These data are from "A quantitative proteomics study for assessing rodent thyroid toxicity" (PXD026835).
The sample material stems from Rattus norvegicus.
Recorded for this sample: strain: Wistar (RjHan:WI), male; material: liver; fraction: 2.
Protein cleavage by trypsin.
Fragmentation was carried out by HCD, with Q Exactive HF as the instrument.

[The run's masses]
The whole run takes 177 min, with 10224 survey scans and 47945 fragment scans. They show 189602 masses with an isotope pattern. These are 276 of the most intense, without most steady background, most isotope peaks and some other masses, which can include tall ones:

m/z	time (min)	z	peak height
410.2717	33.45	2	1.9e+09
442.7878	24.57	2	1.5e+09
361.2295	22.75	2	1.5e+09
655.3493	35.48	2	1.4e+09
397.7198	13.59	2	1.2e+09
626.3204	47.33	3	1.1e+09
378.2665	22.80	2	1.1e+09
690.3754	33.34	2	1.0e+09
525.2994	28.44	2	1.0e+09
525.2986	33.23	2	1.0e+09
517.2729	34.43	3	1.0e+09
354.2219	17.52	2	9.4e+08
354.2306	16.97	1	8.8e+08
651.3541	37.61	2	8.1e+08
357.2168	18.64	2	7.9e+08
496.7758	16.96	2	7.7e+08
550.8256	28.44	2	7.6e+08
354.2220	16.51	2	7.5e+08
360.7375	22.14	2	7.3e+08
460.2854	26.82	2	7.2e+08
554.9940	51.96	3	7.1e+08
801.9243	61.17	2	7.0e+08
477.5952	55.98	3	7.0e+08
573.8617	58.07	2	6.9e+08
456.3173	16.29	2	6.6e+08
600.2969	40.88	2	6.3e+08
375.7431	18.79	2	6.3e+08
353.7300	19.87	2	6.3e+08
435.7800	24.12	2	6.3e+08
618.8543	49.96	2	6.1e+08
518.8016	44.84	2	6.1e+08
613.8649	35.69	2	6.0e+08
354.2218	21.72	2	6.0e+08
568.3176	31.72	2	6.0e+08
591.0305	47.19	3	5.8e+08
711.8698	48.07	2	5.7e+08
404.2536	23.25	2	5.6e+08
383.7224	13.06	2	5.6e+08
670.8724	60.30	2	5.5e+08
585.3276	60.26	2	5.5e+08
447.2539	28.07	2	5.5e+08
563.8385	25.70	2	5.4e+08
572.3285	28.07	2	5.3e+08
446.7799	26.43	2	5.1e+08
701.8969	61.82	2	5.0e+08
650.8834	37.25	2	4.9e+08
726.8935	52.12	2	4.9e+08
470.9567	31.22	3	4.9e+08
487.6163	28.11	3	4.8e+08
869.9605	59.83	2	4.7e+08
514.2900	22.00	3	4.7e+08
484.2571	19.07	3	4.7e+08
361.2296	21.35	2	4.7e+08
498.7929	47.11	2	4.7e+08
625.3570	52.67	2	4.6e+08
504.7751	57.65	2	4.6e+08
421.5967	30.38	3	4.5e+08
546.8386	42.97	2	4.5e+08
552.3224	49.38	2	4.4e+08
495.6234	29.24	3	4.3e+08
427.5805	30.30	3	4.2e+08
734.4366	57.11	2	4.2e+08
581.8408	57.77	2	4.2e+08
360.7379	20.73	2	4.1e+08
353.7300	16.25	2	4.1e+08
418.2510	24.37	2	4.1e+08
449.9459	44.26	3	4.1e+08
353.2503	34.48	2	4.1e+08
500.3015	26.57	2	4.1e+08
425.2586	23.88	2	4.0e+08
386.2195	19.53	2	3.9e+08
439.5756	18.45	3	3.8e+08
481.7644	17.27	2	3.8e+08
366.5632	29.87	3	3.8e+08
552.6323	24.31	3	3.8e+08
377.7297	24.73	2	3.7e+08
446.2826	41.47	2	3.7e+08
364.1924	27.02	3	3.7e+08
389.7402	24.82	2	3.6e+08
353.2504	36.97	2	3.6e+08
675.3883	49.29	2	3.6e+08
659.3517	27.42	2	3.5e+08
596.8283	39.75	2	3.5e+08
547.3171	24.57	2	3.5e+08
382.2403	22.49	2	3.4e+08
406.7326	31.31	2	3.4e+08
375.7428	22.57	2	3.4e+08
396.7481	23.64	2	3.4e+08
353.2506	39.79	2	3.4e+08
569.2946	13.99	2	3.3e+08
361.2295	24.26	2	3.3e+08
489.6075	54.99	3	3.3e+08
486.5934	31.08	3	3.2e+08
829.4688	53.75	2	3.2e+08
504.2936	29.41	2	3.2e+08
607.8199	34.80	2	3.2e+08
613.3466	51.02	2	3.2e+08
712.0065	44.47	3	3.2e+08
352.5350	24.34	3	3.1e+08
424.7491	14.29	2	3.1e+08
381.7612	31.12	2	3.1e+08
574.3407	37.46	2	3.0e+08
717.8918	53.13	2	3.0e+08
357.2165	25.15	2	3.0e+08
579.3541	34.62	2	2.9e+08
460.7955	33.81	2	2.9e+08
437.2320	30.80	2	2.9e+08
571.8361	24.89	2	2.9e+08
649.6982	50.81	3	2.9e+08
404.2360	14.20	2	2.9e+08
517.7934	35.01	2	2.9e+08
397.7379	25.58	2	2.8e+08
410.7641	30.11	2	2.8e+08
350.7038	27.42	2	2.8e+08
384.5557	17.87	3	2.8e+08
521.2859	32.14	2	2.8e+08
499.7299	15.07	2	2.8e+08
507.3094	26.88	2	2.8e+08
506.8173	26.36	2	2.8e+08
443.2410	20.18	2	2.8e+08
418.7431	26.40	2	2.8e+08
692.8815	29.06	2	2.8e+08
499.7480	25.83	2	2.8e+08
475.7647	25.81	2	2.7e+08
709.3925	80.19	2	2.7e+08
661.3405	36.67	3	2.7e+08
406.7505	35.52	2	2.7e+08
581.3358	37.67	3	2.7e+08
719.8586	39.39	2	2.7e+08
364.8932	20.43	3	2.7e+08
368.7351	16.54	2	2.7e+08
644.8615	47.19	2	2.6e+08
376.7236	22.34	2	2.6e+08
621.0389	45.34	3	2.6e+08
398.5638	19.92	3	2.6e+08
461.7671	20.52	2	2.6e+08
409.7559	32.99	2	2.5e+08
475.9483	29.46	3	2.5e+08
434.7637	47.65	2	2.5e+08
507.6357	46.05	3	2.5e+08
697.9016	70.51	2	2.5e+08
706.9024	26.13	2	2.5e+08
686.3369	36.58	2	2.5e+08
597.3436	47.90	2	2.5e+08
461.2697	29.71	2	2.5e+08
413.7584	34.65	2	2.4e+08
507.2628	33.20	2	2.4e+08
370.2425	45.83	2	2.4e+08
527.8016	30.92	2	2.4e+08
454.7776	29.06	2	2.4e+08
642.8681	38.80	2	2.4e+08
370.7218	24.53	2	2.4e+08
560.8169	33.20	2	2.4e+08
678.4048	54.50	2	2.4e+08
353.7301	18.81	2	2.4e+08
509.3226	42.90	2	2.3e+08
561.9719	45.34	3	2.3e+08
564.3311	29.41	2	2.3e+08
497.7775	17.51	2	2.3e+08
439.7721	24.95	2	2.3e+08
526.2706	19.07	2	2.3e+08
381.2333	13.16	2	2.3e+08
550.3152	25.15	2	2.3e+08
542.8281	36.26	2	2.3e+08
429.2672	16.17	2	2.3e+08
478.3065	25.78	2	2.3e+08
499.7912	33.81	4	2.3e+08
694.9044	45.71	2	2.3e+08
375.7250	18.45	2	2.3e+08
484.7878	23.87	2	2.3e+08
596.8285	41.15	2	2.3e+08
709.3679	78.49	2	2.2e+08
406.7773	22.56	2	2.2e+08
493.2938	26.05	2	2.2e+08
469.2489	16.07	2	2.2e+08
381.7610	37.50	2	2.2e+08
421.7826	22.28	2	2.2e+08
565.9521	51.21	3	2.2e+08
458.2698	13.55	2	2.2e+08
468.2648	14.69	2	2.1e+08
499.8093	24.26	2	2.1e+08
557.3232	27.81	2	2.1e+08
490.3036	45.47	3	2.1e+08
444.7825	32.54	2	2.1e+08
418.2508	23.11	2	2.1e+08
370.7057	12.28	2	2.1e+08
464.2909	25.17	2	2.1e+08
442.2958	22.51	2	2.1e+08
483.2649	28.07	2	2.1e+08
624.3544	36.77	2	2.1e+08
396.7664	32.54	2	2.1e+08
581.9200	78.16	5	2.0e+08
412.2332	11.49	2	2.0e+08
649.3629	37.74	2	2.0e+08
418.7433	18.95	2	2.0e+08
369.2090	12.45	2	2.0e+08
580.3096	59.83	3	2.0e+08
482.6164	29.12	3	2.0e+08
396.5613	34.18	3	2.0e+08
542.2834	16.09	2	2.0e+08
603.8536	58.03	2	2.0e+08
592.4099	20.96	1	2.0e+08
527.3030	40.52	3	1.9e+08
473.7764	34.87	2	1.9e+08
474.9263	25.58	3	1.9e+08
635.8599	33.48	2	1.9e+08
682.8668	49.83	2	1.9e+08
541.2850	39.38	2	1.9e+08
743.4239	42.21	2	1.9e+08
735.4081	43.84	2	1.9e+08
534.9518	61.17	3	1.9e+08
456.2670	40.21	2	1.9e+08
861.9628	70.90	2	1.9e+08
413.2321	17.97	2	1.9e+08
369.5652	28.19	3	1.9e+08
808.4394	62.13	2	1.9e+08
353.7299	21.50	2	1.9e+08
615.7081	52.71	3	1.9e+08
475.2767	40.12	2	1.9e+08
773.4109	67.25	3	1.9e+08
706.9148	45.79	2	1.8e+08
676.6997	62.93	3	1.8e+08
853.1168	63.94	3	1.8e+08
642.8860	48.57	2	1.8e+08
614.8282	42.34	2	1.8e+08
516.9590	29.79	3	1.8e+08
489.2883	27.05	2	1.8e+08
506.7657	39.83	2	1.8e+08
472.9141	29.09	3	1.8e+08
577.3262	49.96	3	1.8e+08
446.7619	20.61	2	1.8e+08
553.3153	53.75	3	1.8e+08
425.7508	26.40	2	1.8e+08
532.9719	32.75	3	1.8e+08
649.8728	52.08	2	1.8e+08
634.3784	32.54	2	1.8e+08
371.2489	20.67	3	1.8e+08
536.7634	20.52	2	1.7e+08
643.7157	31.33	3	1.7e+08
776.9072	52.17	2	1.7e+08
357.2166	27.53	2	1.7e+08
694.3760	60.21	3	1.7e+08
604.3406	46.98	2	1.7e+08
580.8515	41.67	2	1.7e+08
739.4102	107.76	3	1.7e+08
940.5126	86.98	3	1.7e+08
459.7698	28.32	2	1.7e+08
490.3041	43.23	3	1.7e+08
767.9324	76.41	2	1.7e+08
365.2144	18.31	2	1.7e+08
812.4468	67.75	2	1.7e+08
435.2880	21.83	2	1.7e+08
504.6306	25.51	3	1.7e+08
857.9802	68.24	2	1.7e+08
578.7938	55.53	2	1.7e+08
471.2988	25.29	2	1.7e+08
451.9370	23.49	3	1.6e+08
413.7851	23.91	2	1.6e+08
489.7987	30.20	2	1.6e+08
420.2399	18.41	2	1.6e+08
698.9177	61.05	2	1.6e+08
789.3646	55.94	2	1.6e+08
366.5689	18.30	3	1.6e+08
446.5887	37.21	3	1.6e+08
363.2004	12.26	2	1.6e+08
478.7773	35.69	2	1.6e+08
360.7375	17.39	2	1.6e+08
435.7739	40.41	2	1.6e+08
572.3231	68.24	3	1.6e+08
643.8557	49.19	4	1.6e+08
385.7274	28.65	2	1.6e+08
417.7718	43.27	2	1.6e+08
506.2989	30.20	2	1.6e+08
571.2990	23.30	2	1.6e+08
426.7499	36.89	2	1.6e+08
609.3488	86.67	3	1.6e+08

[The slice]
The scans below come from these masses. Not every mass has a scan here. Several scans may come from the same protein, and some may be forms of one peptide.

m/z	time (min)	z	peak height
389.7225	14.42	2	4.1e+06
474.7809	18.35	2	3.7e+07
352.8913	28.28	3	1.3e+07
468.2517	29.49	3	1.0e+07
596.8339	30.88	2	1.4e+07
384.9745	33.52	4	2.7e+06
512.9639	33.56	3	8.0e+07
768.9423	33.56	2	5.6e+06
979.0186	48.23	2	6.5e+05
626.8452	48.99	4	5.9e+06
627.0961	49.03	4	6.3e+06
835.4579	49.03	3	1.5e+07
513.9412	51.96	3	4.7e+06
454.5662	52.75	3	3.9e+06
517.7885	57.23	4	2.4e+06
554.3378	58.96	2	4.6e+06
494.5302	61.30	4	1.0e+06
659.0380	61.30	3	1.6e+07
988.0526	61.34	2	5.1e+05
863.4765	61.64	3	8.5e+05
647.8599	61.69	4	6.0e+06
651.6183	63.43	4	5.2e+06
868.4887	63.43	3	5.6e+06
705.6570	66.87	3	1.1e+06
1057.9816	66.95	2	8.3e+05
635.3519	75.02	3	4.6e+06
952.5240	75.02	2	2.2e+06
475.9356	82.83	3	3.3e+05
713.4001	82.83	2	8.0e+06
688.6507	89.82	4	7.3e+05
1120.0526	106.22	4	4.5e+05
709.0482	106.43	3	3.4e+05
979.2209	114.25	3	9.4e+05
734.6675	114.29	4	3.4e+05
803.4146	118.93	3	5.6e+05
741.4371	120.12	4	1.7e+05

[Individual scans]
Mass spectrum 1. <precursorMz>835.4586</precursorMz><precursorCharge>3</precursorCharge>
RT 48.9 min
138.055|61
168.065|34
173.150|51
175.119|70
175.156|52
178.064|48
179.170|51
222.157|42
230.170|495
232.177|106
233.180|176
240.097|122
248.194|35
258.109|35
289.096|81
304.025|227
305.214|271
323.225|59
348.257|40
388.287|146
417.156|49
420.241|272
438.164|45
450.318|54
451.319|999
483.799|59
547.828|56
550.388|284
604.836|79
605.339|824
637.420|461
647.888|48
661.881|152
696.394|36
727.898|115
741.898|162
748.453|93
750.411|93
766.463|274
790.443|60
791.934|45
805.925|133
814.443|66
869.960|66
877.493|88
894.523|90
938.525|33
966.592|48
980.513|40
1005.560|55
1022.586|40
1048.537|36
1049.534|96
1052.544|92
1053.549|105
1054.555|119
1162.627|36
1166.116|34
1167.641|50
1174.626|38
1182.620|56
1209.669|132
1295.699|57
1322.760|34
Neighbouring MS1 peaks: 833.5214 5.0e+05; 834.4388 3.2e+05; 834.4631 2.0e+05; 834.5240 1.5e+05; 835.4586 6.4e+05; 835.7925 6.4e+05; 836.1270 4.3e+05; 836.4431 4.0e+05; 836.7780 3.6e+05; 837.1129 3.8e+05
Labelled peaks:
240.097: int(QE-H2O)
258.109: int(QE)
289.096: int(C[+57.0215]Q)
305.214: intact tag
417.156: int(C[+57.0215]QQ)
420.241: b1+
451.319: y1+
483.799: b3++
547.828: b4++
550.388: y2+
605.339: b5++
637.420: y3+
661.881: b6++
741.898: b7++
748.453: y4-H2O+
766.463: y4+
790.443: int(K[+304.2071]NQD)
805.925: b8++
869.960: b9++
877.493: y5-NH3+
894.523: y5+
966.592: b3+
1005.560: y6-NH3+
1022.586: y6+
1182.620: y7+
1209.669: b5+
1295.699: y8+
1322.760: b6+
Possible peptides: {"[+304.2071]-DK[+304.2071]NQDLC[+57.0215]QQESVK[+304.2071]": "confident"}
Protein: Protein disulfide-isomerase A5 (Pdia5, Q5I0H9)

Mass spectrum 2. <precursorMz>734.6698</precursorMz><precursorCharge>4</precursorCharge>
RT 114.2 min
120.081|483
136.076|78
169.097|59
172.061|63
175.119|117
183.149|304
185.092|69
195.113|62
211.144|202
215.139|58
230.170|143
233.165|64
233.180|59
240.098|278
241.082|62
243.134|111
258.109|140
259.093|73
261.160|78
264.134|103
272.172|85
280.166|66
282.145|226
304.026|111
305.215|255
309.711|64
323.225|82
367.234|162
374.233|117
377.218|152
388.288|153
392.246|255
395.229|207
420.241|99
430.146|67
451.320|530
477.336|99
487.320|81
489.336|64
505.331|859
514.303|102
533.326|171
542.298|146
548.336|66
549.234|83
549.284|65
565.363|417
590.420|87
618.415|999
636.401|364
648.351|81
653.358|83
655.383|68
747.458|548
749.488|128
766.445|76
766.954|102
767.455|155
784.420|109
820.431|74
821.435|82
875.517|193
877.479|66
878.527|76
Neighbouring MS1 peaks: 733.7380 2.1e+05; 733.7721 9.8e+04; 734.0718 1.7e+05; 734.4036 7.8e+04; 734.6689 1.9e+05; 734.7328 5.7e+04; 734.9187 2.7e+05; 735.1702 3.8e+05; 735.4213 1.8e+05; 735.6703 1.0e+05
Labelled peaks:
120.081: immonium F
169.097: int(AP)
183.149: int(PL-CO)
185.092: int(PS)
195.113: int(PP)
211.144: int(PL)
215.139: int(IE-CO)
233.165: int(IF-CO)
240.098: int(EQ-H2O)
243.134: int(IE)
258.109: int(EQ)
261.160: int(IF)
264.134: int(PPS-H2O)
282.145: int(PPS)
305.215: intact tag
392.246: b1+
395.229: int(LPPS)
451.320: y1+
477.336: a2+
487.320: b2-H2O+
505.331: b2+
542.298: int(PPSIF)
548.336: y2-NH3+
565.363: y2+
590.420: a3+
618.415: b3+
636.401: y3+
655.383: int(PPSIFL)
747.458: b4+
749.488: y4+
766.954: y11++
767.455: y11++ iso1
875.517: b5+
878.527: y5+
Possible peptides: {"[+304.2071]-SLIEQC[+57.0215]SAPLPPSIFLELANK[+304.2071]": "confident"}
Protein: Farnesyl pyrophosphate synthase (Fdps, P05369)

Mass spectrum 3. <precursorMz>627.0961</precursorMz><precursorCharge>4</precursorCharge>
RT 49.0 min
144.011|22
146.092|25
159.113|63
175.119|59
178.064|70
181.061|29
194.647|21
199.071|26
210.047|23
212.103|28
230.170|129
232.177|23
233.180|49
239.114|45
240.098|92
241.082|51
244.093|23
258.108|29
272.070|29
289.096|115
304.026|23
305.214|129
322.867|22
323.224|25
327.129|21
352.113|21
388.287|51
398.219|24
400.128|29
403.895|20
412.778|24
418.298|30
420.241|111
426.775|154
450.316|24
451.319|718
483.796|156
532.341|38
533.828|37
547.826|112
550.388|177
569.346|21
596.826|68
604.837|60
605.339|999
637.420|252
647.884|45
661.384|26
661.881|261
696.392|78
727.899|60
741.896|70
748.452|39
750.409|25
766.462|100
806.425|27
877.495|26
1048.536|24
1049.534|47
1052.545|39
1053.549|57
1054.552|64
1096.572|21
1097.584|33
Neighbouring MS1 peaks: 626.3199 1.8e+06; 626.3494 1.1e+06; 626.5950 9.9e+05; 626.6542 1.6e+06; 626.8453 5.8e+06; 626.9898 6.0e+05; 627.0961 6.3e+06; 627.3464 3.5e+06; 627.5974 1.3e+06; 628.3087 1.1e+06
Labelled peaks:
240.098: int(QE-H2O)
244.093: int(QD)
258.108: int(QE)
289.096: int(C[+57.0215]Q)
305.214: intact tag
420.241: b1+
426.775: b2++
451.319: y1+
483.796: b3++
547.826: b4++
550.388: y2+
596.826: b5-NH3++
605.339: b5++
637.420: y3+
661.881: b6++
741.896: b7++
748.452: y4-H2O+
766.462: y4+
877.495: y5-NH3+
Possible peptides: {"[+304.2071]-DK[+304.2071]NQDLC[+57.0215]QQESVK[+304.2071] at M+1": "confident"}
Protein: Protein disulfide-isomerase A5 (Pdia5, Q5I0H9)

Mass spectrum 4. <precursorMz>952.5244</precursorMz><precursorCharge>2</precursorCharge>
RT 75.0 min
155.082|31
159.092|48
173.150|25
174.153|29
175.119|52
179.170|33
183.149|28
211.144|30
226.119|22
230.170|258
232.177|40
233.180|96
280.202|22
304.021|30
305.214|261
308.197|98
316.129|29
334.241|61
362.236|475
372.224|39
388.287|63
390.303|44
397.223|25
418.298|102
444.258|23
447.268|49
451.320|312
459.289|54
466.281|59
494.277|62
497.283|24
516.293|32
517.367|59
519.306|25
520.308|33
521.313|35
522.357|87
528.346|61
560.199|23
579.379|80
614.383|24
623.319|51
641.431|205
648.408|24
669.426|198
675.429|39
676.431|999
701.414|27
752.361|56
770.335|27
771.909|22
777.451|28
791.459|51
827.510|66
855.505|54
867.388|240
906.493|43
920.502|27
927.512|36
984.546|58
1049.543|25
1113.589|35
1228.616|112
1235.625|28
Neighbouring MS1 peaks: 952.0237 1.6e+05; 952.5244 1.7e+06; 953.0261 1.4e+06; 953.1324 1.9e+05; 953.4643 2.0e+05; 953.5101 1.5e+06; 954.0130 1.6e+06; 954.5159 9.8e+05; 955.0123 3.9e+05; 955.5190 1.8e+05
Labelled peaks:
155.082: int(PG)
159.092: immonium W
183.149: int(PL-CO)
211.144: int(PL)
226.119: int(PGA)
305.214: intact tag
308.197: int(PPL)
316.129: int(WE)
334.241: a1+
362.236: b1+
397.223: int(PLW)
451.320: y1+
459.289: b2+
494.277: int(PPLW)
522.357: y2+
528.346: a3+
560.199: int(WEED)
579.379: y3+
623.319: int(PPLWE)
641.431: a4+
669.426: b4+
676.431: y4+
752.361: int(PPLWEE)
770.335: int(PLWEED)
771.909: y11++
791.459: y5+
827.510: a5+
855.505: b5+
920.502: y6+
984.546: b6+
1049.543: y7+
1113.589: b7+
1228.616: b8+
1235.625: y8+
Possible peptides: {"[+304.2071]-GPPLWEEDPGAK[+304.2071]": "confident"}
Protein: Protein disulfide-isomerase A5 (Pdia5, Q5I0H9)

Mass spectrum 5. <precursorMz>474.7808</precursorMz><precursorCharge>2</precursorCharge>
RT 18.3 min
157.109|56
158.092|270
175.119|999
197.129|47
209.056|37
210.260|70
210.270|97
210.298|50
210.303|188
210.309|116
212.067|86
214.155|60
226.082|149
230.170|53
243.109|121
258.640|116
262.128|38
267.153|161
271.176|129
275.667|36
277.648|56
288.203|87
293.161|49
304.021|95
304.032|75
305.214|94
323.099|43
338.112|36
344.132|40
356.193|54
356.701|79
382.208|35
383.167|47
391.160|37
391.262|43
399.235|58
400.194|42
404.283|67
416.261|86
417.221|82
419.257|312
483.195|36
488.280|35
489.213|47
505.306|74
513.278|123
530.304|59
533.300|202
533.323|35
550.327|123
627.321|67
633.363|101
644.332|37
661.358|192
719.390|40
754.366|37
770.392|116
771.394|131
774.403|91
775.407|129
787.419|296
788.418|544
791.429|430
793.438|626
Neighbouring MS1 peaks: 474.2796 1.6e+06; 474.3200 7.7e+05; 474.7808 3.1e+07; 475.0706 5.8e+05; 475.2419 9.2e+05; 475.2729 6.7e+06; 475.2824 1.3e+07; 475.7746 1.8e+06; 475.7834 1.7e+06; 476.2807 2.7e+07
Labelled peaks:
157.109: y1-H2O+
158.092: y1-NH3+
175.119: y1+
243.109: int(GGQ)
271.176: y2-NH3+
288.203: y2+
305.214: intact tag
356.193: int(GGQI)
391.262: a2+
399.235: y3-NH3+
416.261: y3+
419.257: b2+
505.306: a4+
513.278: y5-NH3+
530.304: y5+
533.300: b4+
633.363: a5+
644.332: b5-NH3+
661.358: b5+
Possible peptides: {"[+304.2071]-GGGGQIR": "unlikely"}
Protein: 3'-5' exoribonuclease HELZ2 (Helz2, D4ADC2), if the peptide is right

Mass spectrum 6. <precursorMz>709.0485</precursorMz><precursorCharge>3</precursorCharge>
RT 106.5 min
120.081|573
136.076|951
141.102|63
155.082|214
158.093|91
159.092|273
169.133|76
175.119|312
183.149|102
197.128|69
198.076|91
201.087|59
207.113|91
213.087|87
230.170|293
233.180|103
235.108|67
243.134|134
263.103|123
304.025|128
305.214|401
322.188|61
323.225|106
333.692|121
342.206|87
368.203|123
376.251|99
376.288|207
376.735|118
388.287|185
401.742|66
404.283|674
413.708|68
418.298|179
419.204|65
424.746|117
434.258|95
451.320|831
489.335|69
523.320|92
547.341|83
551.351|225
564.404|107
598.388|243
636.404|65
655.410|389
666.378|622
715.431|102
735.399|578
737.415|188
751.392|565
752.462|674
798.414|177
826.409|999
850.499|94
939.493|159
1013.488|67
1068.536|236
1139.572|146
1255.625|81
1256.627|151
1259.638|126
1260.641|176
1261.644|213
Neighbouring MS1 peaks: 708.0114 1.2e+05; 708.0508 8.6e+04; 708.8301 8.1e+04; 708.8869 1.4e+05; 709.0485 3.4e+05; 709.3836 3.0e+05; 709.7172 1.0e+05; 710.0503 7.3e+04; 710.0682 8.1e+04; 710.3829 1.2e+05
Labelled peaks:
120.081: immonium F
136.076: immonium Y
155.082: int(PG)
201.087: int(EA)
207.113: int(AY-CO)
235.108: int(AY)
243.134: int(IE)
263.103: int(FD)
305.214: intact tag
376.288: a1+
376.735: y4++
404.283: b1+
451.320: y1+
551.351: b2+
598.388: y2+
655.410: y3+
666.378: b3+
752.462: y4+
798.414: a4+
826.409: b4+
939.493: b5+
1068.536: b6+
1139.572: b7+
Possible peptides: {"[+304.2071]-VFDC[+57.0215]IEAYAPGFK[+304.2071]": "confident"}
Protein: Pyridine nucleotide-disulfide oxidoreductase domain-containing protein 2 (Pyroxd2, Q68FT3)
Likely also present: [+304.2071]-VFDAIMNFR, 2+, precursor 708.89. Ions: y1+ 175.119, y2+ 322.188, b4+ 737.415, y6+ 751.392, b5+ 850.499, y8+ 1013.488

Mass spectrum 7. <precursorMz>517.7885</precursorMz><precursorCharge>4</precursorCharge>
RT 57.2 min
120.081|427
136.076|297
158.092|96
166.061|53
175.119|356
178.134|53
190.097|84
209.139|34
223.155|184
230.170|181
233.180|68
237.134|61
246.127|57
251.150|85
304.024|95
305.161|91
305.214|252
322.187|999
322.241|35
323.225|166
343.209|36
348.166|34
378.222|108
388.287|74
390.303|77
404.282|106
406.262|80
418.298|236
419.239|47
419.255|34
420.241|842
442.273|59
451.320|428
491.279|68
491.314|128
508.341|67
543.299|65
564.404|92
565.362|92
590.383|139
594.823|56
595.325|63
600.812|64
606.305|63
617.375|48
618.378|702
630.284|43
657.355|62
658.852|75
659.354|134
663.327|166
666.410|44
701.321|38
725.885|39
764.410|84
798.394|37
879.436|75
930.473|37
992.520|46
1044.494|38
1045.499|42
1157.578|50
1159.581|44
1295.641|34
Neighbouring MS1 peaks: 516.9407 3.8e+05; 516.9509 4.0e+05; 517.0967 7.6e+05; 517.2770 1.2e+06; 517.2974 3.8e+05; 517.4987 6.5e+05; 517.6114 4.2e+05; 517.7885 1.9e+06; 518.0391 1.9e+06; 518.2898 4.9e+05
Labelled peaks:
120.081: immonium F
158.092: y1-NH3+
175.119: y1+
209.139: int(VH-CO)
223.155: int(HI-CO)
237.134: int(VH)
251.150: int(HI)
305.161: y2-NH3+
305.214: intact tag
322.187: y2+
378.222: b4++
420.241: b1+
491.314: a2+
543.299: y6++
590.383: a3+
600.812: y7++
618.378: b3+
657.355: y8++
725.885: y9++
764.410: int(DSEK[+304.2071])
Possible peptides: {"[+304.2071]-DVVHIDSEK[+304.2071]DFR": "confident"}
Protein: Protein disulfide-isomerase A5 (Pdia5, Q5I0H9)

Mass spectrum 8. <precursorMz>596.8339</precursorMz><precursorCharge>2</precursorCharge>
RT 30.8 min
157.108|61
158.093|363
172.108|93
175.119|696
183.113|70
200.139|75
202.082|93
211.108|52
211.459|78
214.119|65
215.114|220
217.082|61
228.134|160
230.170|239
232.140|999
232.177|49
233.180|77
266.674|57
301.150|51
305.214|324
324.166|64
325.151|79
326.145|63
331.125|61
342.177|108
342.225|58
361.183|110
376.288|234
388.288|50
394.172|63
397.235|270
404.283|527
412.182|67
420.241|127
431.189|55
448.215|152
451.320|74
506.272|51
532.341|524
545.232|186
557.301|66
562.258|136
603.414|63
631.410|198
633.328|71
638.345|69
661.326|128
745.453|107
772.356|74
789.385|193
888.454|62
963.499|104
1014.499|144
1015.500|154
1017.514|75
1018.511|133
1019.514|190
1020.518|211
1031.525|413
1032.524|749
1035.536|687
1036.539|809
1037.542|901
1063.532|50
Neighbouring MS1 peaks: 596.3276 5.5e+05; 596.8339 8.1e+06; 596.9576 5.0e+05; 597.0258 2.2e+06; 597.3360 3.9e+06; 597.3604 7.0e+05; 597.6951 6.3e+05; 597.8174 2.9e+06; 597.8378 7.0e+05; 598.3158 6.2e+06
Labelled peaks:
157.108: y1-H2O+
158.093: y1-NH3+
175.119: y1+
215.114: y2-NH3+
232.140: y2+
301.150: int(VNS)
305.214: intact tag
331.125: int(NSE)
342.177: int(QVN)
361.183: y3+
376.288: a1+
404.283: b1+
431.189: y4-NH3+
448.215: y4+
532.341: b2+
545.232: y5-NH3+
562.258: y5+
603.414: a3+
631.410: b3+
661.326: y6+
745.453: b4+
772.356: y7-NH3+
789.385: y7+
Possible peptides: {"[+304.2071]-VQVNSEGR": "confident"}
Protein: Pyridine nucleotide-disulfide oxidoreductase domain-containing protein 2 (Pyroxd2, Q68FT3)

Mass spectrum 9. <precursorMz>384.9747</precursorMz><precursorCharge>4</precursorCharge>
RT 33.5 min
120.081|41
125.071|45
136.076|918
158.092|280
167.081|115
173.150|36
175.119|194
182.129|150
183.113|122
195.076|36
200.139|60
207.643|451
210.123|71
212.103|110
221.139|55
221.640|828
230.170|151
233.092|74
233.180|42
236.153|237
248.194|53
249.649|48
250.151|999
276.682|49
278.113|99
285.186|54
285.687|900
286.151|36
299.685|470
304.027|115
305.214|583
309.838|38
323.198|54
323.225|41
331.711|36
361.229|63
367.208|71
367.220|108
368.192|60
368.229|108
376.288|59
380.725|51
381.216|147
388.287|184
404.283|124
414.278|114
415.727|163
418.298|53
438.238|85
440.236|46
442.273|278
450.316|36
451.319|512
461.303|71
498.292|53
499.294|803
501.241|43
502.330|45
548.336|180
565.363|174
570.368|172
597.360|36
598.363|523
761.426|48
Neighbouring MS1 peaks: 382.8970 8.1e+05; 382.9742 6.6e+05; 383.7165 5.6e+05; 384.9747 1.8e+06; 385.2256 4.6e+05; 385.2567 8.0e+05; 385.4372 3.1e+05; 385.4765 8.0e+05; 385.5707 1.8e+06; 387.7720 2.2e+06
Labelled peaks:
136.076: immonium Y
212.103: int(NP)
221.640: b1++
250.151: b2++
278.113: int(YN)
299.685: b3++
305.214: intact tag
323.198: y3-NH3++
331.711: y3++
381.216: b4++
414.278: a1+
438.238: b5++
442.273: b1+
451.319: y1+
499.294: b2+
548.336: y2-NH3+
565.363: y2+
570.368: a3+
598.363: b3+
761.426: b4+
Possible peptides: {"[+304.2071]-HGVYNPNK[+304.2071]": "confident"}
Protein: Malate dehydrogenase, mitochondrial (Mdh2, P04636)

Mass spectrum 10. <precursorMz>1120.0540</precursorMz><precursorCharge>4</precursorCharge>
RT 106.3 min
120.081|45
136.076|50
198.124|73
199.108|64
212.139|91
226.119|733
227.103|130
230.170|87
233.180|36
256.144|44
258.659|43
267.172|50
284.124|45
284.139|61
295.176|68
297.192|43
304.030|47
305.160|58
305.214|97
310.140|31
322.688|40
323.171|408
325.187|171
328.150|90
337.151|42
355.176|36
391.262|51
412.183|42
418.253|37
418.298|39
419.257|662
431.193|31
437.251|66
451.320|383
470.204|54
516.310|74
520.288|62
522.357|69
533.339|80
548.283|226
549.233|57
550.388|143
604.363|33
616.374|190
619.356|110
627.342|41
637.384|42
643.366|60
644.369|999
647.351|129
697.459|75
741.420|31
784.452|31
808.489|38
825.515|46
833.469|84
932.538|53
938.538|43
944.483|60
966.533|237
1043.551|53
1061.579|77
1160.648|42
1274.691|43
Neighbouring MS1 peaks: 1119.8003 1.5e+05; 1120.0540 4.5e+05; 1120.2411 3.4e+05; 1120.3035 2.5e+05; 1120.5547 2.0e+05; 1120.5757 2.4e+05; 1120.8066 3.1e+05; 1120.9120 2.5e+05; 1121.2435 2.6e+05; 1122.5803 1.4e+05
Labelled peaks:
120.081: immonium F
136.076: immonium Y
198.124: int(PQ-CO)
199.108: int(TP)
226.119: int(PQ)
227.103: int(PE)
256.144: int(PW-CO)
284.139: int(PW)
305.214: intact tag
310.140: int(PET-H2O)
323.171: int(PQP)
325.187: int(PQV)
328.150: int(PET)
355.176: int(PWA)
391.262: a1+
419.257: b1+
451.320: y1+
470.204: int(PWAD)
516.310: b2+
548.283: int(PQPPQ)
550.388: y2+
616.374: a3+
627.342: b3-NH3+
644.369: b3+
647.351: int(PPQPQV)
697.459: y3+
741.420: b4+
808.489: y4-NH3+
825.515: y4+
938.538: a6+
966.533: b6+
Possible peptides: {"[+304.2071]-NPQPPQPQVPETPWADEGGSVYHLTDEDFDQFVK[+304.2071] at M+1": "probable"}
Protein: Protein disulfide-isomerase A5 (Pdia5, Q5I0H9)

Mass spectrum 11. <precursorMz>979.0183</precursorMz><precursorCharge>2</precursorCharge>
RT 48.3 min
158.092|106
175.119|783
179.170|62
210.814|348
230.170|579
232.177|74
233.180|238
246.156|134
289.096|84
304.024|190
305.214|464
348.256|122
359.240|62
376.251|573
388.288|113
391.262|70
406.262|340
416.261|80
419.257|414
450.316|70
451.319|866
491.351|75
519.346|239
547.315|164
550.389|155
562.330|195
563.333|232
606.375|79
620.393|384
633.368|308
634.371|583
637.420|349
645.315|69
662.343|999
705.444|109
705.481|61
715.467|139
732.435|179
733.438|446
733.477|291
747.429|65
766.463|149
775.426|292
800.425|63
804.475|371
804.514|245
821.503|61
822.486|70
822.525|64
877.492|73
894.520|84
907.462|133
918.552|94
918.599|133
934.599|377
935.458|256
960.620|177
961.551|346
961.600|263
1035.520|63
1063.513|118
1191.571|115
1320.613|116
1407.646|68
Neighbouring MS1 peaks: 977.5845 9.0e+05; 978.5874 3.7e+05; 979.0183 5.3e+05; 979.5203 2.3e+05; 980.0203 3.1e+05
Compared with scan 1, this peptide measures about 547.33 Da lighter. The peaks in common include scan 1's y1+, y2+, y3+, y4+ and y5+. Moved by the same mass: scan 1's b3+ to 419.257 (b1+ here), b5+ to 662.343 (b3+ here), b6+ to 775.426 (b4+ here).
Labelled peaks:
305.214: intact tag
391.262: a1+
419.257: b1+
451.319: y1+
547.315: b2+
550.389: y2+
620.393: y3-NH3+
637.420: y3+
645.315: b3-NH3+
662.343: b3+
747.429: a4+
766.463: y4+
775.426: b4+
877.492: y5-NH3+
894.520: y5+
907.462: a5+
935.458: b5+
1035.520: a6+
1063.513: b6+
1191.571: b7+
1320.613: b8+
1407.646: b9+
Possible peptides: {"[+304.2071]-NQDLC[+57.0215]QQESVK[+304.2071]": "confident"}
Protein: Protein disulfide-isomerase A5 (Pdia5, Q5I0H9)

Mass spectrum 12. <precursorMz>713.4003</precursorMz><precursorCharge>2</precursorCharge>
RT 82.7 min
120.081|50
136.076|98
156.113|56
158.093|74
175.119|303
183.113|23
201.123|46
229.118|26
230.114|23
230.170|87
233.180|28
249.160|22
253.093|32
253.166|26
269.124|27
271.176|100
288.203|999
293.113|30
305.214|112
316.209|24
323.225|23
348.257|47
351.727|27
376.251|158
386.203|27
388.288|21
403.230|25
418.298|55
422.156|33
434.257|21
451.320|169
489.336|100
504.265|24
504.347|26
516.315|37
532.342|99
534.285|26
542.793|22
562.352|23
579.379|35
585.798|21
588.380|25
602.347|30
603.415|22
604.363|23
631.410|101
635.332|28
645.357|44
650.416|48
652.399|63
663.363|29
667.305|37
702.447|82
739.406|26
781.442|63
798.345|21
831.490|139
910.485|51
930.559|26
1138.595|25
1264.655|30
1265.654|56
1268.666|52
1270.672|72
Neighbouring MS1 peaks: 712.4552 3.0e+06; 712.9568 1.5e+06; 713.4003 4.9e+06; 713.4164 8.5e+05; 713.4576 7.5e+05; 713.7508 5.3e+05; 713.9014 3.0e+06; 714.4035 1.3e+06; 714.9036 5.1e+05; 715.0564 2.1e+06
Labelled peaks:
136.076: immonium Y
158.093: y1-NH3+
175.119: y1+
201.123: int(LD-CO)
229.118: int(LD)
271.176: y2-NH3+
288.203: y2+
293.113: int(YE)
305.214: intact tag
348.257: a1+
376.251: b1+
386.203: y3-NH3+
403.230: y3+
422.156: int(YEE)
489.336: b2+
516.315: y4+
645.357: y5+
652.399: b3+
781.442: b4+
910.485: b5+
1138.595: b7+
Possible peptides: {"[+304.2071]-ALYEELDLR": "confident"}
Protein: Farnesyl pyrophosphate synthase (Fdps, P05369)

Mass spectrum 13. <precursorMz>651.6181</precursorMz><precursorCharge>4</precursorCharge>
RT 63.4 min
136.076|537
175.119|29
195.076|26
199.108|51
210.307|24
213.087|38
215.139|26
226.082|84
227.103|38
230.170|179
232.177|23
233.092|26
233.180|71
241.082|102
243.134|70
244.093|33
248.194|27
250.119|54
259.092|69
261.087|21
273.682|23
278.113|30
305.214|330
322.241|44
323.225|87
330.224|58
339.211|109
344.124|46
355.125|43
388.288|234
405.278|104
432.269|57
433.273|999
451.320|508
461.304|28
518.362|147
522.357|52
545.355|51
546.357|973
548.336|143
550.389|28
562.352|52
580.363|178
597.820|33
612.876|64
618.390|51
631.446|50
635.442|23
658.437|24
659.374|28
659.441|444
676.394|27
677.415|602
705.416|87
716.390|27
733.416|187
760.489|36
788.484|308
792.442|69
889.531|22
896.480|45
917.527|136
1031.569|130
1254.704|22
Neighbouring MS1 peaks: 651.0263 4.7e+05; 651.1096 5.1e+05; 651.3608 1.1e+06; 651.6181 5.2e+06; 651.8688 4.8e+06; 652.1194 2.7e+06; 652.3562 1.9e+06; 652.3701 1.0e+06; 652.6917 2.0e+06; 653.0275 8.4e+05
Labelled peaks:
136.076: immonium Y
199.108: int(PE-CO)
213.087: int(DP)
215.139: int(LE-CO)
226.082: int(EN-H2O)
227.103: int(PE)
241.082: int(EE-H2O)
243.134: int(LE)
244.093: int(EN)
250.119: int(NY-CO)
259.092: int(EE)
278.113: int(NY)
305.214: intact tag
339.211: y3++
405.278: a1+
433.273: b1+
451.320: y1+
518.362: a2+
546.357: b2+
548.336: int(K[+304.2071]D)
562.352: y2-H2O+
580.363: y2+
612.876: y5++
618.390: int(GQK[+304.2071])
631.446: a3+
659.441: b3+
676.394: int(QK[+304.2071]D)
677.415: y3+
705.416: y7++
733.416: int(GQK[+304.2071]D)
760.489: a4+
788.484: b4+
792.442: y4+
889.531: a5+
917.527: b5+
1031.569: b6+
Possible peptides: {"[+304.2071]-QILEENYGQK[+304.2071]DPEK[+304.2071]": "confident"}
Protein: Farnesyl pyrophosphate synthase (Fdps, P05369)

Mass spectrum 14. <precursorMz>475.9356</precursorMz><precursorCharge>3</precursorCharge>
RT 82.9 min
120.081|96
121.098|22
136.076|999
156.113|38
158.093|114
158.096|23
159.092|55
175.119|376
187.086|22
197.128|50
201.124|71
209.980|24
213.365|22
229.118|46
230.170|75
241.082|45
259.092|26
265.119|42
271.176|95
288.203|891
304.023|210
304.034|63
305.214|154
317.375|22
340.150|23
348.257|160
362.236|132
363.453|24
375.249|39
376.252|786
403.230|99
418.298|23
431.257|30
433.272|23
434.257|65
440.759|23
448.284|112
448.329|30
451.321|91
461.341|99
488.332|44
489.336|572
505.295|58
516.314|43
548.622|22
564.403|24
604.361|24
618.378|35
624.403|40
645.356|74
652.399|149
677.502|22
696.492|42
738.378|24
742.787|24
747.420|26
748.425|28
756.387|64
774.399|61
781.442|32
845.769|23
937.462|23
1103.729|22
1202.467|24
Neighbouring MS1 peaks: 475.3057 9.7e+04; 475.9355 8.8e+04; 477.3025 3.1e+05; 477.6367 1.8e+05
The same neutral mass as scan 12, in a different charge state and at about the same time. The peaks in common include that scan's b2+, b3+, b4+, y1+, y2+, y3+, y4+ and y5+.
Labelled peaks:
136.076: immonium Y
158.093: y1-NH3+
175.119: y1+
201.124: int(LD-CO)
229.118: int(LD)
241.082: int(EE-H2O)
259.092: int(EE)
271.176: y2-NH3+
288.203: y2+
305.214: intact tag
348.257: a1+
376.252: b1+
403.230: y3+
461.341: a2+
489.336: b2+
516.314: y4+
624.403: a3+
645.356: y5+
652.399: b3+
756.387: y6-H2O+
774.399: y6+
781.442: b4+
937.462: y7+
Possible peptides: {"[+304.2071]-ALYEELDLR": "confident"}
Protein: Farnesyl pyrophosphate synthase (Fdps, P05369)

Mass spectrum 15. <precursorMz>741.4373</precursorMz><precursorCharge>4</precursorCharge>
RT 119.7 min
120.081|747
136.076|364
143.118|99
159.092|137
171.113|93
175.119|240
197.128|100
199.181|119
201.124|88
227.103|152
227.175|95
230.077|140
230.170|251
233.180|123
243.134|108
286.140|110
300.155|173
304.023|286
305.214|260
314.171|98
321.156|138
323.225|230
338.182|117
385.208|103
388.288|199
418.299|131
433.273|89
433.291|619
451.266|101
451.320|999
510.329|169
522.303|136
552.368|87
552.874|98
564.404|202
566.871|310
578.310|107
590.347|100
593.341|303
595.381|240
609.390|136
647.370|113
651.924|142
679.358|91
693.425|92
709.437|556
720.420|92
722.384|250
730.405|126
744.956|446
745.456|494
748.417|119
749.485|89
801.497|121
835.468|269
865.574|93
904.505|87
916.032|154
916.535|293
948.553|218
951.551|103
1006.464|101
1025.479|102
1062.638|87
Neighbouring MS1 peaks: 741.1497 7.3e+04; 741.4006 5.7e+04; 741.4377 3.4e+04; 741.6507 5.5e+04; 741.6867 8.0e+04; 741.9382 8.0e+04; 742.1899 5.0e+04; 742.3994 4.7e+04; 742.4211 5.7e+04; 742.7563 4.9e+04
Labelled peaks:
136.076: immonium Y
143.118: int(GI-CO)
171.113: int(GI)
175.119: y1+
199.181: int(LL-CO)
227.175: int(LL)
230.077: int(ND)
243.134: int(LE)
286.140: int(GLD)
300.155: int(LDA)
305.214: intact tag
314.171: int(LEA)
321.156: y2-NH3+
338.182: y2+
385.208: int(LEAA)
433.273: b1+
433.291: b2++
451.266: y3+
510.329: b4++
522.303: y4+
566.871: b5++
593.341: y5+
595.381: b6++
651.924: b7++
709.437: b8++
722.384: y6+
744.956: b9++
745.456: b9++ iso1
801.497: b10++
835.468: y7+
865.574: b2+
916.032: b12++
916.535: b12++ iso1
948.553: y8+
951.551: b13++
Possible peptides: {"[+304.2071]-QK[+304.2071]PGIGLDAINDALLLEAAIYR": "confident"}
Protein: Farnesyl pyrophosphate synthase (Fdps, P05369)

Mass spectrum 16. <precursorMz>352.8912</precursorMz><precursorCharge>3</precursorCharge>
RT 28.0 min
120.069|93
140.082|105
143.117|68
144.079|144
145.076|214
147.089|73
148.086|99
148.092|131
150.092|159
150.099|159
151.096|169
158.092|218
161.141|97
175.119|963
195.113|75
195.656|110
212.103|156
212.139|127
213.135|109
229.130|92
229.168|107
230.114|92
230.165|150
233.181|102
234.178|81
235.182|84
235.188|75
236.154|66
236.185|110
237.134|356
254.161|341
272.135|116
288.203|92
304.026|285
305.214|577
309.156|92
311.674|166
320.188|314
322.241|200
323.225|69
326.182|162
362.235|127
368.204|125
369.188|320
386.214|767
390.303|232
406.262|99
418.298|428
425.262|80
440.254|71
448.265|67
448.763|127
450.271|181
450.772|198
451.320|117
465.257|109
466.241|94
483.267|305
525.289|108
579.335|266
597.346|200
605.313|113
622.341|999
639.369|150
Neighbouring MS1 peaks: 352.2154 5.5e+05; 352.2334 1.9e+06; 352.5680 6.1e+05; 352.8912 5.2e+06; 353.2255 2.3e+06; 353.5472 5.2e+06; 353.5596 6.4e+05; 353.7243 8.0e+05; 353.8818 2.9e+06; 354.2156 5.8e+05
Labelled peaks:
158.092: y1-NH3+
175.119: y1+
212.103: int(GPG)
254.161: int(RP)
305.214: intact tag
309.156: int(PGPG)
311.674: y6-NH3++
320.188: y6++
368.204: y4-H2O+
369.188: y4-NH3+
386.214: y4+
390.303: a1+
418.298: b1+
466.241: y5-NH3+
483.267: y5+
622.341: y6-NH3+
639.369: y6+
Possible peptides: {"[+304.2071]-LRPGPGR": "possible"}
Protein: TGF-beta receptor type-1 (Tgfbr1, A0A0H2UHE8), if the peptide is right

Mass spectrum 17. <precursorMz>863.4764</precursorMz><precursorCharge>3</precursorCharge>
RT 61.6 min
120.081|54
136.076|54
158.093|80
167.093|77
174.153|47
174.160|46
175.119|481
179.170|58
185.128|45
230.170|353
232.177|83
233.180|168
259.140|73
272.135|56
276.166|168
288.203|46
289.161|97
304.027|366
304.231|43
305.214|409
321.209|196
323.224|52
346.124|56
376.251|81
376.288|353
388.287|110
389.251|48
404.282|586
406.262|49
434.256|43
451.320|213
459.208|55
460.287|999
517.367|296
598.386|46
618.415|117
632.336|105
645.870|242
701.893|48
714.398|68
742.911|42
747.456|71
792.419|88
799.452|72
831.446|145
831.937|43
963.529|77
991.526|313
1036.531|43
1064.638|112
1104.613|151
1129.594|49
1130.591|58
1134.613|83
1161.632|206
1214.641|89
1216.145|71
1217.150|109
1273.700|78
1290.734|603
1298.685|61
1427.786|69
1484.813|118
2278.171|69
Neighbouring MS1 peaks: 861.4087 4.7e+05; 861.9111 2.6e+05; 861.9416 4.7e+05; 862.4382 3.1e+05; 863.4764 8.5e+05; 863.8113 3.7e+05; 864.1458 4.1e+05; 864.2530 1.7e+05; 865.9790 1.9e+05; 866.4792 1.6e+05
Labelled peaks:
158.093: y1-NH3+
175.119: y1+
185.128: int(AI)
259.140: y2-NH3+
276.166: y2+
305.214: intact tag
346.124: int(TED)
376.288: a1+
389.251: y3+
404.282: b1+
459.208: int(LTED)
460.287: y4+
517.367: b2+
618.415: b3+
632.336: y6+
645.870: y9++
714.398: y10++
742.911: y11++
747.456: b4+
799.452: y12++
963.529: a6+
991.526: b6+
1036.531: y16++
1064.638: y7+
1104.613: b7+
1161.632: b8+
1273.700: y9-NH3+
1290.734: y9+
1298.685: b9+
1427.786: y10+
1484.813: y11+
Possible peptides: {"[+304.2071]-VLTEDELGHPEK[+304.2071]GDAITR": "confident"}
Protein: Farnesyl pyrophosphate synthase (Fdps, P05369)

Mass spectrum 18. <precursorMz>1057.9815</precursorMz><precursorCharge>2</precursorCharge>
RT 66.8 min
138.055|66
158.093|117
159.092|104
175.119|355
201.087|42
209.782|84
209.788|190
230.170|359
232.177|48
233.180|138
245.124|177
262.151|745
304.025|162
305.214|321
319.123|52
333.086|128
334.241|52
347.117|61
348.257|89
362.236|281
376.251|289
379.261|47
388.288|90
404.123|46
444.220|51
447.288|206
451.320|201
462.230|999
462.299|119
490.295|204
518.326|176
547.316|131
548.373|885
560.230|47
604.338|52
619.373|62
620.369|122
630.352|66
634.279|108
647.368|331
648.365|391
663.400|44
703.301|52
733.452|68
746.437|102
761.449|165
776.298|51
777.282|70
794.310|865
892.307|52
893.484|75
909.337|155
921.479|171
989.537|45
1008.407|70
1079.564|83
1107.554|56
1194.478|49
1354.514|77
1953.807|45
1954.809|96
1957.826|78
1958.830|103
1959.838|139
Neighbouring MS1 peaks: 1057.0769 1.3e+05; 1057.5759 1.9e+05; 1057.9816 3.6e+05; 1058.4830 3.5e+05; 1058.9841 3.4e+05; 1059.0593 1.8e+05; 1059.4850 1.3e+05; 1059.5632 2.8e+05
Labelled peaks:
158.093: y1-NH3+
159.092: immonium W
175.119: y1+
201.087: int(AE)
245.124: y2-NH3+
262.151: y2+
305.214: intact tag
319.123: int(C[+57.0215]W-CO)
333.086: int(DC[+57.0215]G)
334.241: a1+
347.117: int(C[+57.0215]W)
362.236: b1+
404.123: int(C[+57.0215]GDA)
444.220: y4-H2O+
462.230: y4+
462.299: a2+
490.295: b2+
547.316: b3+
560.230: y5-NH3+
620.369: a4+
630.352: b4-H2O+
634.279: y6+
648.365: b4+
733.452: a5+
761.449: b5+
776.298: y7-H2O+
777.282: y7-NH3+
794.310: y7+
892.307: y8-NH3+
893.484: a6+
909.337: y8+
921.479: b6+
1008.407: y9+
1079.564: a7+
1107.554: b7+
1194.478: y10+
1354.514: y11+
Possible peptides: {"[+304.2071]-GQGTIC[+57.0215]WVDC[+57.0215]GDAESR": "confident"}
Protein: Protein disulfide-isomerase A5 (Pdia5, Q5I0H9)
Likely also present: [+304.2071]-AAAEVNQEYGLDPK[+304.2071], 2+, precursor 1057.08. Ions: b2+ 447.288, y1+ 451.320, b3+ 518.326, y2+ 548.373, b4+ 647.368, y3+ 663.400, b5+ 746.437

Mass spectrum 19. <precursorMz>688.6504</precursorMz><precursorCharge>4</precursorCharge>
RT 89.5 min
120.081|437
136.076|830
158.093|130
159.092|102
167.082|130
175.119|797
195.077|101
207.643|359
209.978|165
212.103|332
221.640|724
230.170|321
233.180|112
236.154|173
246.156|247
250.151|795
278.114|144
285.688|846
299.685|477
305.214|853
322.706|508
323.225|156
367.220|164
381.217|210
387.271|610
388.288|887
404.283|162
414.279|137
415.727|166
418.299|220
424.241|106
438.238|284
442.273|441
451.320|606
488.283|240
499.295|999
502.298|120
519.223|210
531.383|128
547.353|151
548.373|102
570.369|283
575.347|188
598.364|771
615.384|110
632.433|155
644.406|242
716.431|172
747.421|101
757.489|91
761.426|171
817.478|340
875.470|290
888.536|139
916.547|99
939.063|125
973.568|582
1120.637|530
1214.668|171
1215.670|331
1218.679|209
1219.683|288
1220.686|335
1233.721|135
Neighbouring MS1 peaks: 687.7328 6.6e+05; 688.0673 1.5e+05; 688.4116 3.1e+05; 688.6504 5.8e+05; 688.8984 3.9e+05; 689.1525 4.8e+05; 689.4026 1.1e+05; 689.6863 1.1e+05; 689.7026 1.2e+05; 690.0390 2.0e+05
Compared with scan 9, this peptide measures about 1214.70 Da heavier. The peaks in common include that scan's b1++, b2+, b2++, b3+, b3++, b4+, b4++ and b5++. Shifted by that mass, divided by the ion's charge: scan 9's y3++ to 939.063 (y14++ here).
Labelled peaks:
120.081: immonium F
136.076: immonium Y
158.093: y1-NH3+
175.119: y1+
212.103: int(NP)
221.640: b1++
250.151: b2++
278.114: int(YN)
299.685: b3++
305.214: intact tag
381.217: b4++
387.271: y3+
414.279: a1+
438.238: b5++
442.273: b1+
499.295: b2+
502.298: y4+
547.353: int(NK[+304.2071])
570.369: a3+
598.364: b3+
615.384: y5+
644.406: int(PNK[+304.2071])
716.431: y6+
757.489: int(PNK[+304.2071]I)
761.426: b4+
817.478: y7+
875.470: b5+
916.547: y8+
939.063: y14++
973.568: y9+
1120.637: y10+
1233.721: y11+
Possible peptides: {"[+304.2071]-HGVYNPNK[+304.2071]IFGVTTLDIVR": "confident"}
Protein: Malate dehydrogenase, mitochondrial (Mdh2, P04636)

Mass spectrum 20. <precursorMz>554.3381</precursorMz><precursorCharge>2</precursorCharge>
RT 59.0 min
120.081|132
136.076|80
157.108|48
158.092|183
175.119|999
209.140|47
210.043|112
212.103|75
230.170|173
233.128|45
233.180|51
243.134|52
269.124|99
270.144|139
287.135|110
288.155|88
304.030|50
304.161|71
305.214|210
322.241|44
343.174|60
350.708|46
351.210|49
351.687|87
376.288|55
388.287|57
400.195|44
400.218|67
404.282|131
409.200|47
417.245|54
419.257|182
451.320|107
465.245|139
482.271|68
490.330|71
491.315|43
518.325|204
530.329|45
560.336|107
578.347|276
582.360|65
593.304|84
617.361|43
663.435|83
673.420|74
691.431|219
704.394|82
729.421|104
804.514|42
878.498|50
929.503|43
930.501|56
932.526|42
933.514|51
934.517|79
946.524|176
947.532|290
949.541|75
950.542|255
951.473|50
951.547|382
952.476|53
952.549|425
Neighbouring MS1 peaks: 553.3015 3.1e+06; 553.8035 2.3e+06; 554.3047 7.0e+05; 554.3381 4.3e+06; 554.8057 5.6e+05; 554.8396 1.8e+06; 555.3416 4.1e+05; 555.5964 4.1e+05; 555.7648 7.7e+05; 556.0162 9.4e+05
Labelled peaks:
157.108: y1-H2O+
158.092: y1-NH3+
175.119: y1+
270.144: int(SSL-H2O)
287.135: y2-NH3+
288.155: int(SSL)
304.161: y2+
305.214: intact tag
376.288: a1+
400.218: y3-NH3+
404.282: b1+
417.245: y3+
491.315: b2+
530.329: y4+
560.336: b3-H2O+
578.347: b3+
617.361: y5+
663.435: a4+
673.420: b4-H2O+
691.431: b4+
704.394: y6+
804.514: b5+
Possible peptides: {"[+304.2071]-VSSLIER": "confident"}
Protein: Protein disulfide-isomerase A5 (Pdia5, Q5I0H9)

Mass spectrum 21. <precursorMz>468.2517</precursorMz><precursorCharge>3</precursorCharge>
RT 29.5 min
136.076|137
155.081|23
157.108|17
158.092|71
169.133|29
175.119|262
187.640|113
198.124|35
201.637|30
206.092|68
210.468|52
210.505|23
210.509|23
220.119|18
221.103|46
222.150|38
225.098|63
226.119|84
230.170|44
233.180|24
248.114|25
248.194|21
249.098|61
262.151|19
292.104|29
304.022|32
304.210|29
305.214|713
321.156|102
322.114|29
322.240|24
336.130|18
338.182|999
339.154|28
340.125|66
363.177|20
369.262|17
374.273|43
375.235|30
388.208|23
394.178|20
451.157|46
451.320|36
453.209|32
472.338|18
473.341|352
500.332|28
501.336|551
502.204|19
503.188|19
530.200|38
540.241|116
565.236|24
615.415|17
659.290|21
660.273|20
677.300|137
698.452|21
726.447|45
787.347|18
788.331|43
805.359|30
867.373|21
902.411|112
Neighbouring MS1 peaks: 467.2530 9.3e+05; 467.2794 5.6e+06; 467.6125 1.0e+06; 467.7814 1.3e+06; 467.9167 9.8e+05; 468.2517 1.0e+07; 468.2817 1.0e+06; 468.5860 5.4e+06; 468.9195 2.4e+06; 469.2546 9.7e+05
Labelled peaks:
136.076: immonium Y
157.108: y1-H2O+
158.092: y1-NH3+
175.119: y1+
198.124: int(PQ-CO)
225.098: int(HS)
226.119: int(PQ)
305.214: intact tag
321.156: y2-NH3+
322.114: int(HSD-H2O)
338.182: y2+
339.154: y5++
340.125: int(HSD)
363.177: int(PQH)
374.273: a1+
394.178: y6-H2O++
453.209: y3+
473.341: a2+
501.336: b2+
503.188: int(HSDY)
540.241: y4+
565.236: int(PQHSD)
659.290: y5-H2O+
660.273: y5-NH3+
677.300: y5+
698.452: a4+
726.447: b4+
787.347: y6-H2O+
788.331: y6-NH3+
805.359: y6+
902.411: y7+
Possible peptides: {"[+304.2071]-PVPQHSDYR": "confident"}
Protein: Pyridine nucleotide-disulfide oxidoreductase domain-containing protein 2 (Pyroxd2, Q68FT3)

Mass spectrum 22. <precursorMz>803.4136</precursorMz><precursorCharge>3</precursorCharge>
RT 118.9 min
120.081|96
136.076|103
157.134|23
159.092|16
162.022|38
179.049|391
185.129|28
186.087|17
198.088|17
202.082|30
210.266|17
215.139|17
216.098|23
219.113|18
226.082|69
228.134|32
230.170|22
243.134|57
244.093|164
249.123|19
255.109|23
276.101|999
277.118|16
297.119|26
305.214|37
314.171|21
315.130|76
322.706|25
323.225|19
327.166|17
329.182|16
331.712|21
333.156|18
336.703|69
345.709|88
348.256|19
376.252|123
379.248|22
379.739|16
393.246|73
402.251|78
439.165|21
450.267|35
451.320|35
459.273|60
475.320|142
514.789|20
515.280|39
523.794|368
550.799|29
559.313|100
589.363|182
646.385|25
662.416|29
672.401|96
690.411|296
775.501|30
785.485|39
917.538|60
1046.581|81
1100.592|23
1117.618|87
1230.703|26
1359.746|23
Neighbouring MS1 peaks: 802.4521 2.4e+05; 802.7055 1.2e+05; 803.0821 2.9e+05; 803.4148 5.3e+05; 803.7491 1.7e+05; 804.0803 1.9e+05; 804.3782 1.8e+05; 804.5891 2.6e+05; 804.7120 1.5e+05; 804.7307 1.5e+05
Labelled peaks:
159.092: immonium W
305.214: intact tag
917.538: b5+
1046.581: b6+
1117.618: b7+
Possible peptides: {"[+304.2071]-ILEAWEANDNTQAAGGMRR at M+1": "possible", "[+304.2071]-GNLTLEGVHRSQSGIYGC[+57.0215]R": "unlikely"}
Protein: Protein phosphatase 6, regulatory subunit 2 (Ppp6r2, A0A0G2JV49), if the peptide is right

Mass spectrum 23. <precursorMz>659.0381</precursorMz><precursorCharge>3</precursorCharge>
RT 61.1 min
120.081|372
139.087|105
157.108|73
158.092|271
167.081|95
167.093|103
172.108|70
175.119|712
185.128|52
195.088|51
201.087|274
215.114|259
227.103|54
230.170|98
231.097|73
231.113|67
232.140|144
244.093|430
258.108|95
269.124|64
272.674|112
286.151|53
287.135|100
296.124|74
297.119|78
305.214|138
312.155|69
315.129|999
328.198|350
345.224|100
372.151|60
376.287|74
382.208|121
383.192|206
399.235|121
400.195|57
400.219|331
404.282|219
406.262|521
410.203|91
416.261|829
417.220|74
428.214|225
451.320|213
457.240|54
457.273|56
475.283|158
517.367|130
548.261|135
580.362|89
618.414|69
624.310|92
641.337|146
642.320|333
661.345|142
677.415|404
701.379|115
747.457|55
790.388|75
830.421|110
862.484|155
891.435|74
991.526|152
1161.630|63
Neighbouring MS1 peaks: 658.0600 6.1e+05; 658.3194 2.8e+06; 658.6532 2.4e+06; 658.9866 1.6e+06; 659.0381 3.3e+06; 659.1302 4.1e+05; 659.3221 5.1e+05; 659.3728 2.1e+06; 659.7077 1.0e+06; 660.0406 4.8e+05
Against scan 17, the neutral mass is about 613.31 Da lighter. Recurring here: that scan's b1+, b2+, b3+, b4+, b6+ and b8+. Moved by the same mass: scan 17's y7+ to 451.320 (y1+ here), y9+ to 677.415 (y3+ here).
Labelled peaks:
305.214: intact tag
376.287: a1+
404.282: b1+
451.320: y1+
517.367: b2+
580.362: y2+
618.414: b3+
677.415: y3+
747.457: b4+
862.484: b5+
991.526: b6+
1161.630: b8+
Possible peptides: {"[+304.2071]-VLTEDELGHPEK[+304.2071]": "confident"}
Protein: Farnesyl pyrophosphate synthase (Fdps, P05369)

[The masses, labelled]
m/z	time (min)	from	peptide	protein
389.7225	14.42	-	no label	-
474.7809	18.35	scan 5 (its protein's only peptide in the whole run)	[+304.2071]-GGGGQIR (only a guess)	Helz2, if the peptide is right (rests on one peptide)
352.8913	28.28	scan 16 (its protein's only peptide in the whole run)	[+304.2071]-LRPGPGR (uncertain)	Tgfbr1, if the peptide is right (rests on one peptide)
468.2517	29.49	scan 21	[+304.2071]-PVPQHSDYR	Pyroxd2
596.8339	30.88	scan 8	[+304.2071]-VQVNSEGR	Pyroxd2
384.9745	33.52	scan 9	[+304.2071]-HGVYNPNK[+304.2071]	Mdh2
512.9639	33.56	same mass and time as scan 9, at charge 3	[+304.2071]-HGVYNPNK[+304.2071]	Mdh2
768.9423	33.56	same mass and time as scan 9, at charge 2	[+304.2071]-HGVYNPNK[+304.2071]	Mdh2
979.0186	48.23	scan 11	[+304.2071]-NQDLC[+57.0215]QQESVK[+304.2071]	Pdia5
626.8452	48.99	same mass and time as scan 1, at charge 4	[+304.2071]-DK[+304.2071]NQDLC[+57.0215]QQESVK[+304.2071]	Pdia5
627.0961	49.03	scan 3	[+304.2071]-DK[+304.2071]NQDLC[+57.0215]QQESVK[+304.2071] at M+1	Pdia5
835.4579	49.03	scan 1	[+304.2071]-DK[+304.2071]NQDLC[+57.0215]QQESVK[+304.2071]	Pdia5
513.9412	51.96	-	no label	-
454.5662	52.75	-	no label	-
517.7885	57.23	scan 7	[+304.2071]-DVVHIDSEK[+304.2071]DFR	Pdia5
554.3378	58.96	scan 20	[+304.2071]-VSSLIER	Pdia5
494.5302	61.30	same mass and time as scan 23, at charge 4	[+304.2071]-VLTEDELGHPEK[+304.2071]	Fdps
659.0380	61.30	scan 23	[+304.2071]-VLTEDELGHPEK[+304.2071]	Fdps
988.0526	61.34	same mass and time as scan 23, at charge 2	[+304.2071]-VLTEDELGHPEK[+304.2071]	Fdps
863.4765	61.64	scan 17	[+304.2071]-VLTEDELGHPEK[+304.2071]GDAITR	Fdps
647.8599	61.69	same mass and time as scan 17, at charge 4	[+304.2071]-VLTEDELGHPEK[+304.2071]GDAITR	Fdps
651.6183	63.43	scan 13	[+304.2071]-QILEENYGQK[+304.2071]DPEK[+304.2071]	Fdps
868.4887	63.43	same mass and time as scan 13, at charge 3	[+304.2071]-QILEENYGQK[+304.2071]DPEK[+304.2071]	Fdps
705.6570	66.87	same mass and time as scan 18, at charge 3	[+304.2071]-GQGTIC[+57.0215]WVDC[+57.0215]GDAESR	Pdia5
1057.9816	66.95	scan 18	[+304.2071]-GQGTIC[+57.0215]WVDC[+57.0215]GDAESR	Pdia5
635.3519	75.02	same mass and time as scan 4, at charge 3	[+304.2071]-GPPLWEEDPGAK[+304.2071]	Pdia5
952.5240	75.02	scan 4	[+304.2071]-GPPLWEEDPGAK[+304.2071]	Pdia5
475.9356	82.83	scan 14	[+304.2071]-ALYEELDLR	Fdps
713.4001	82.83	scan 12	[+304.2071]-ALYEELDLR	Fdps
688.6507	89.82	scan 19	[+304.2071]-HGVYNPNK[+304.2071]IFGVTTLDIVR	Mdh2
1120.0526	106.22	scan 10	[+304.2071]-NPQPPQPQVPETPWADEGGSVYHLTDEDFDQFVK[+304.2071] at M+1	Pdia5
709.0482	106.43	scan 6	[+304.2071]-VFDC[+57.0215]IEAYAPGFK[+304.2071]	Pyroxd2
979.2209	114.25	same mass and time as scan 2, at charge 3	[+304.2071]-SLIEQC[+57.0215]SAPLPPSIFLELANK[+304.2071]	Fdps
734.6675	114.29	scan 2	[+304.2071]-SLIEQC[+57.0215]SAPLPPSIFLELANK[+304.2071]	Fdps
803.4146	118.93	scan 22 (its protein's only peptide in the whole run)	[+304.2071]-ILEAWEANDNTQAAGGMRR at M+1 (uncertain)	Ppp6r2, if the peptide is right (rests on one peptide)
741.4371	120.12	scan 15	[+304.2071]-QK[+304.2071]PGIGLDAINDALLLEAAIYR	Fdps

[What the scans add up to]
- Scans 1, 3, 4, 7, 10, 11, 18 and 20: 7 peptides of Protein disulfide-isomerase A5 (Pdia5, Q5I0H9). These scans cover residues 24-30, 74-89, 138-161, 256-289 and 457-469 of its 517 residues.
- Scans 2, 12, 13, 14, 15, 17 and 23: 6 peptides of Farnesyl pyrophosphate synthase (Fdps, P05369). These scans cover residues 27-44, 120-141, 284-297, 303-311 and 327-347 of its 353 residues.
- Scans 6, 8 and 21: 3 peptides of Pyridine nucleotide-disulfide oxidoreductase domain-containing protein 2 (Pyroxd2, Q68FT3). These scans cover residues 314-321, 483-495 and 535-543 of its 581 residues.
- Scans 9 and 19: 2 peptides of Malate dehydrogenase, mitochondrial (Mdh2, P04636). These scans cover residues 158-176 of its 338 residues.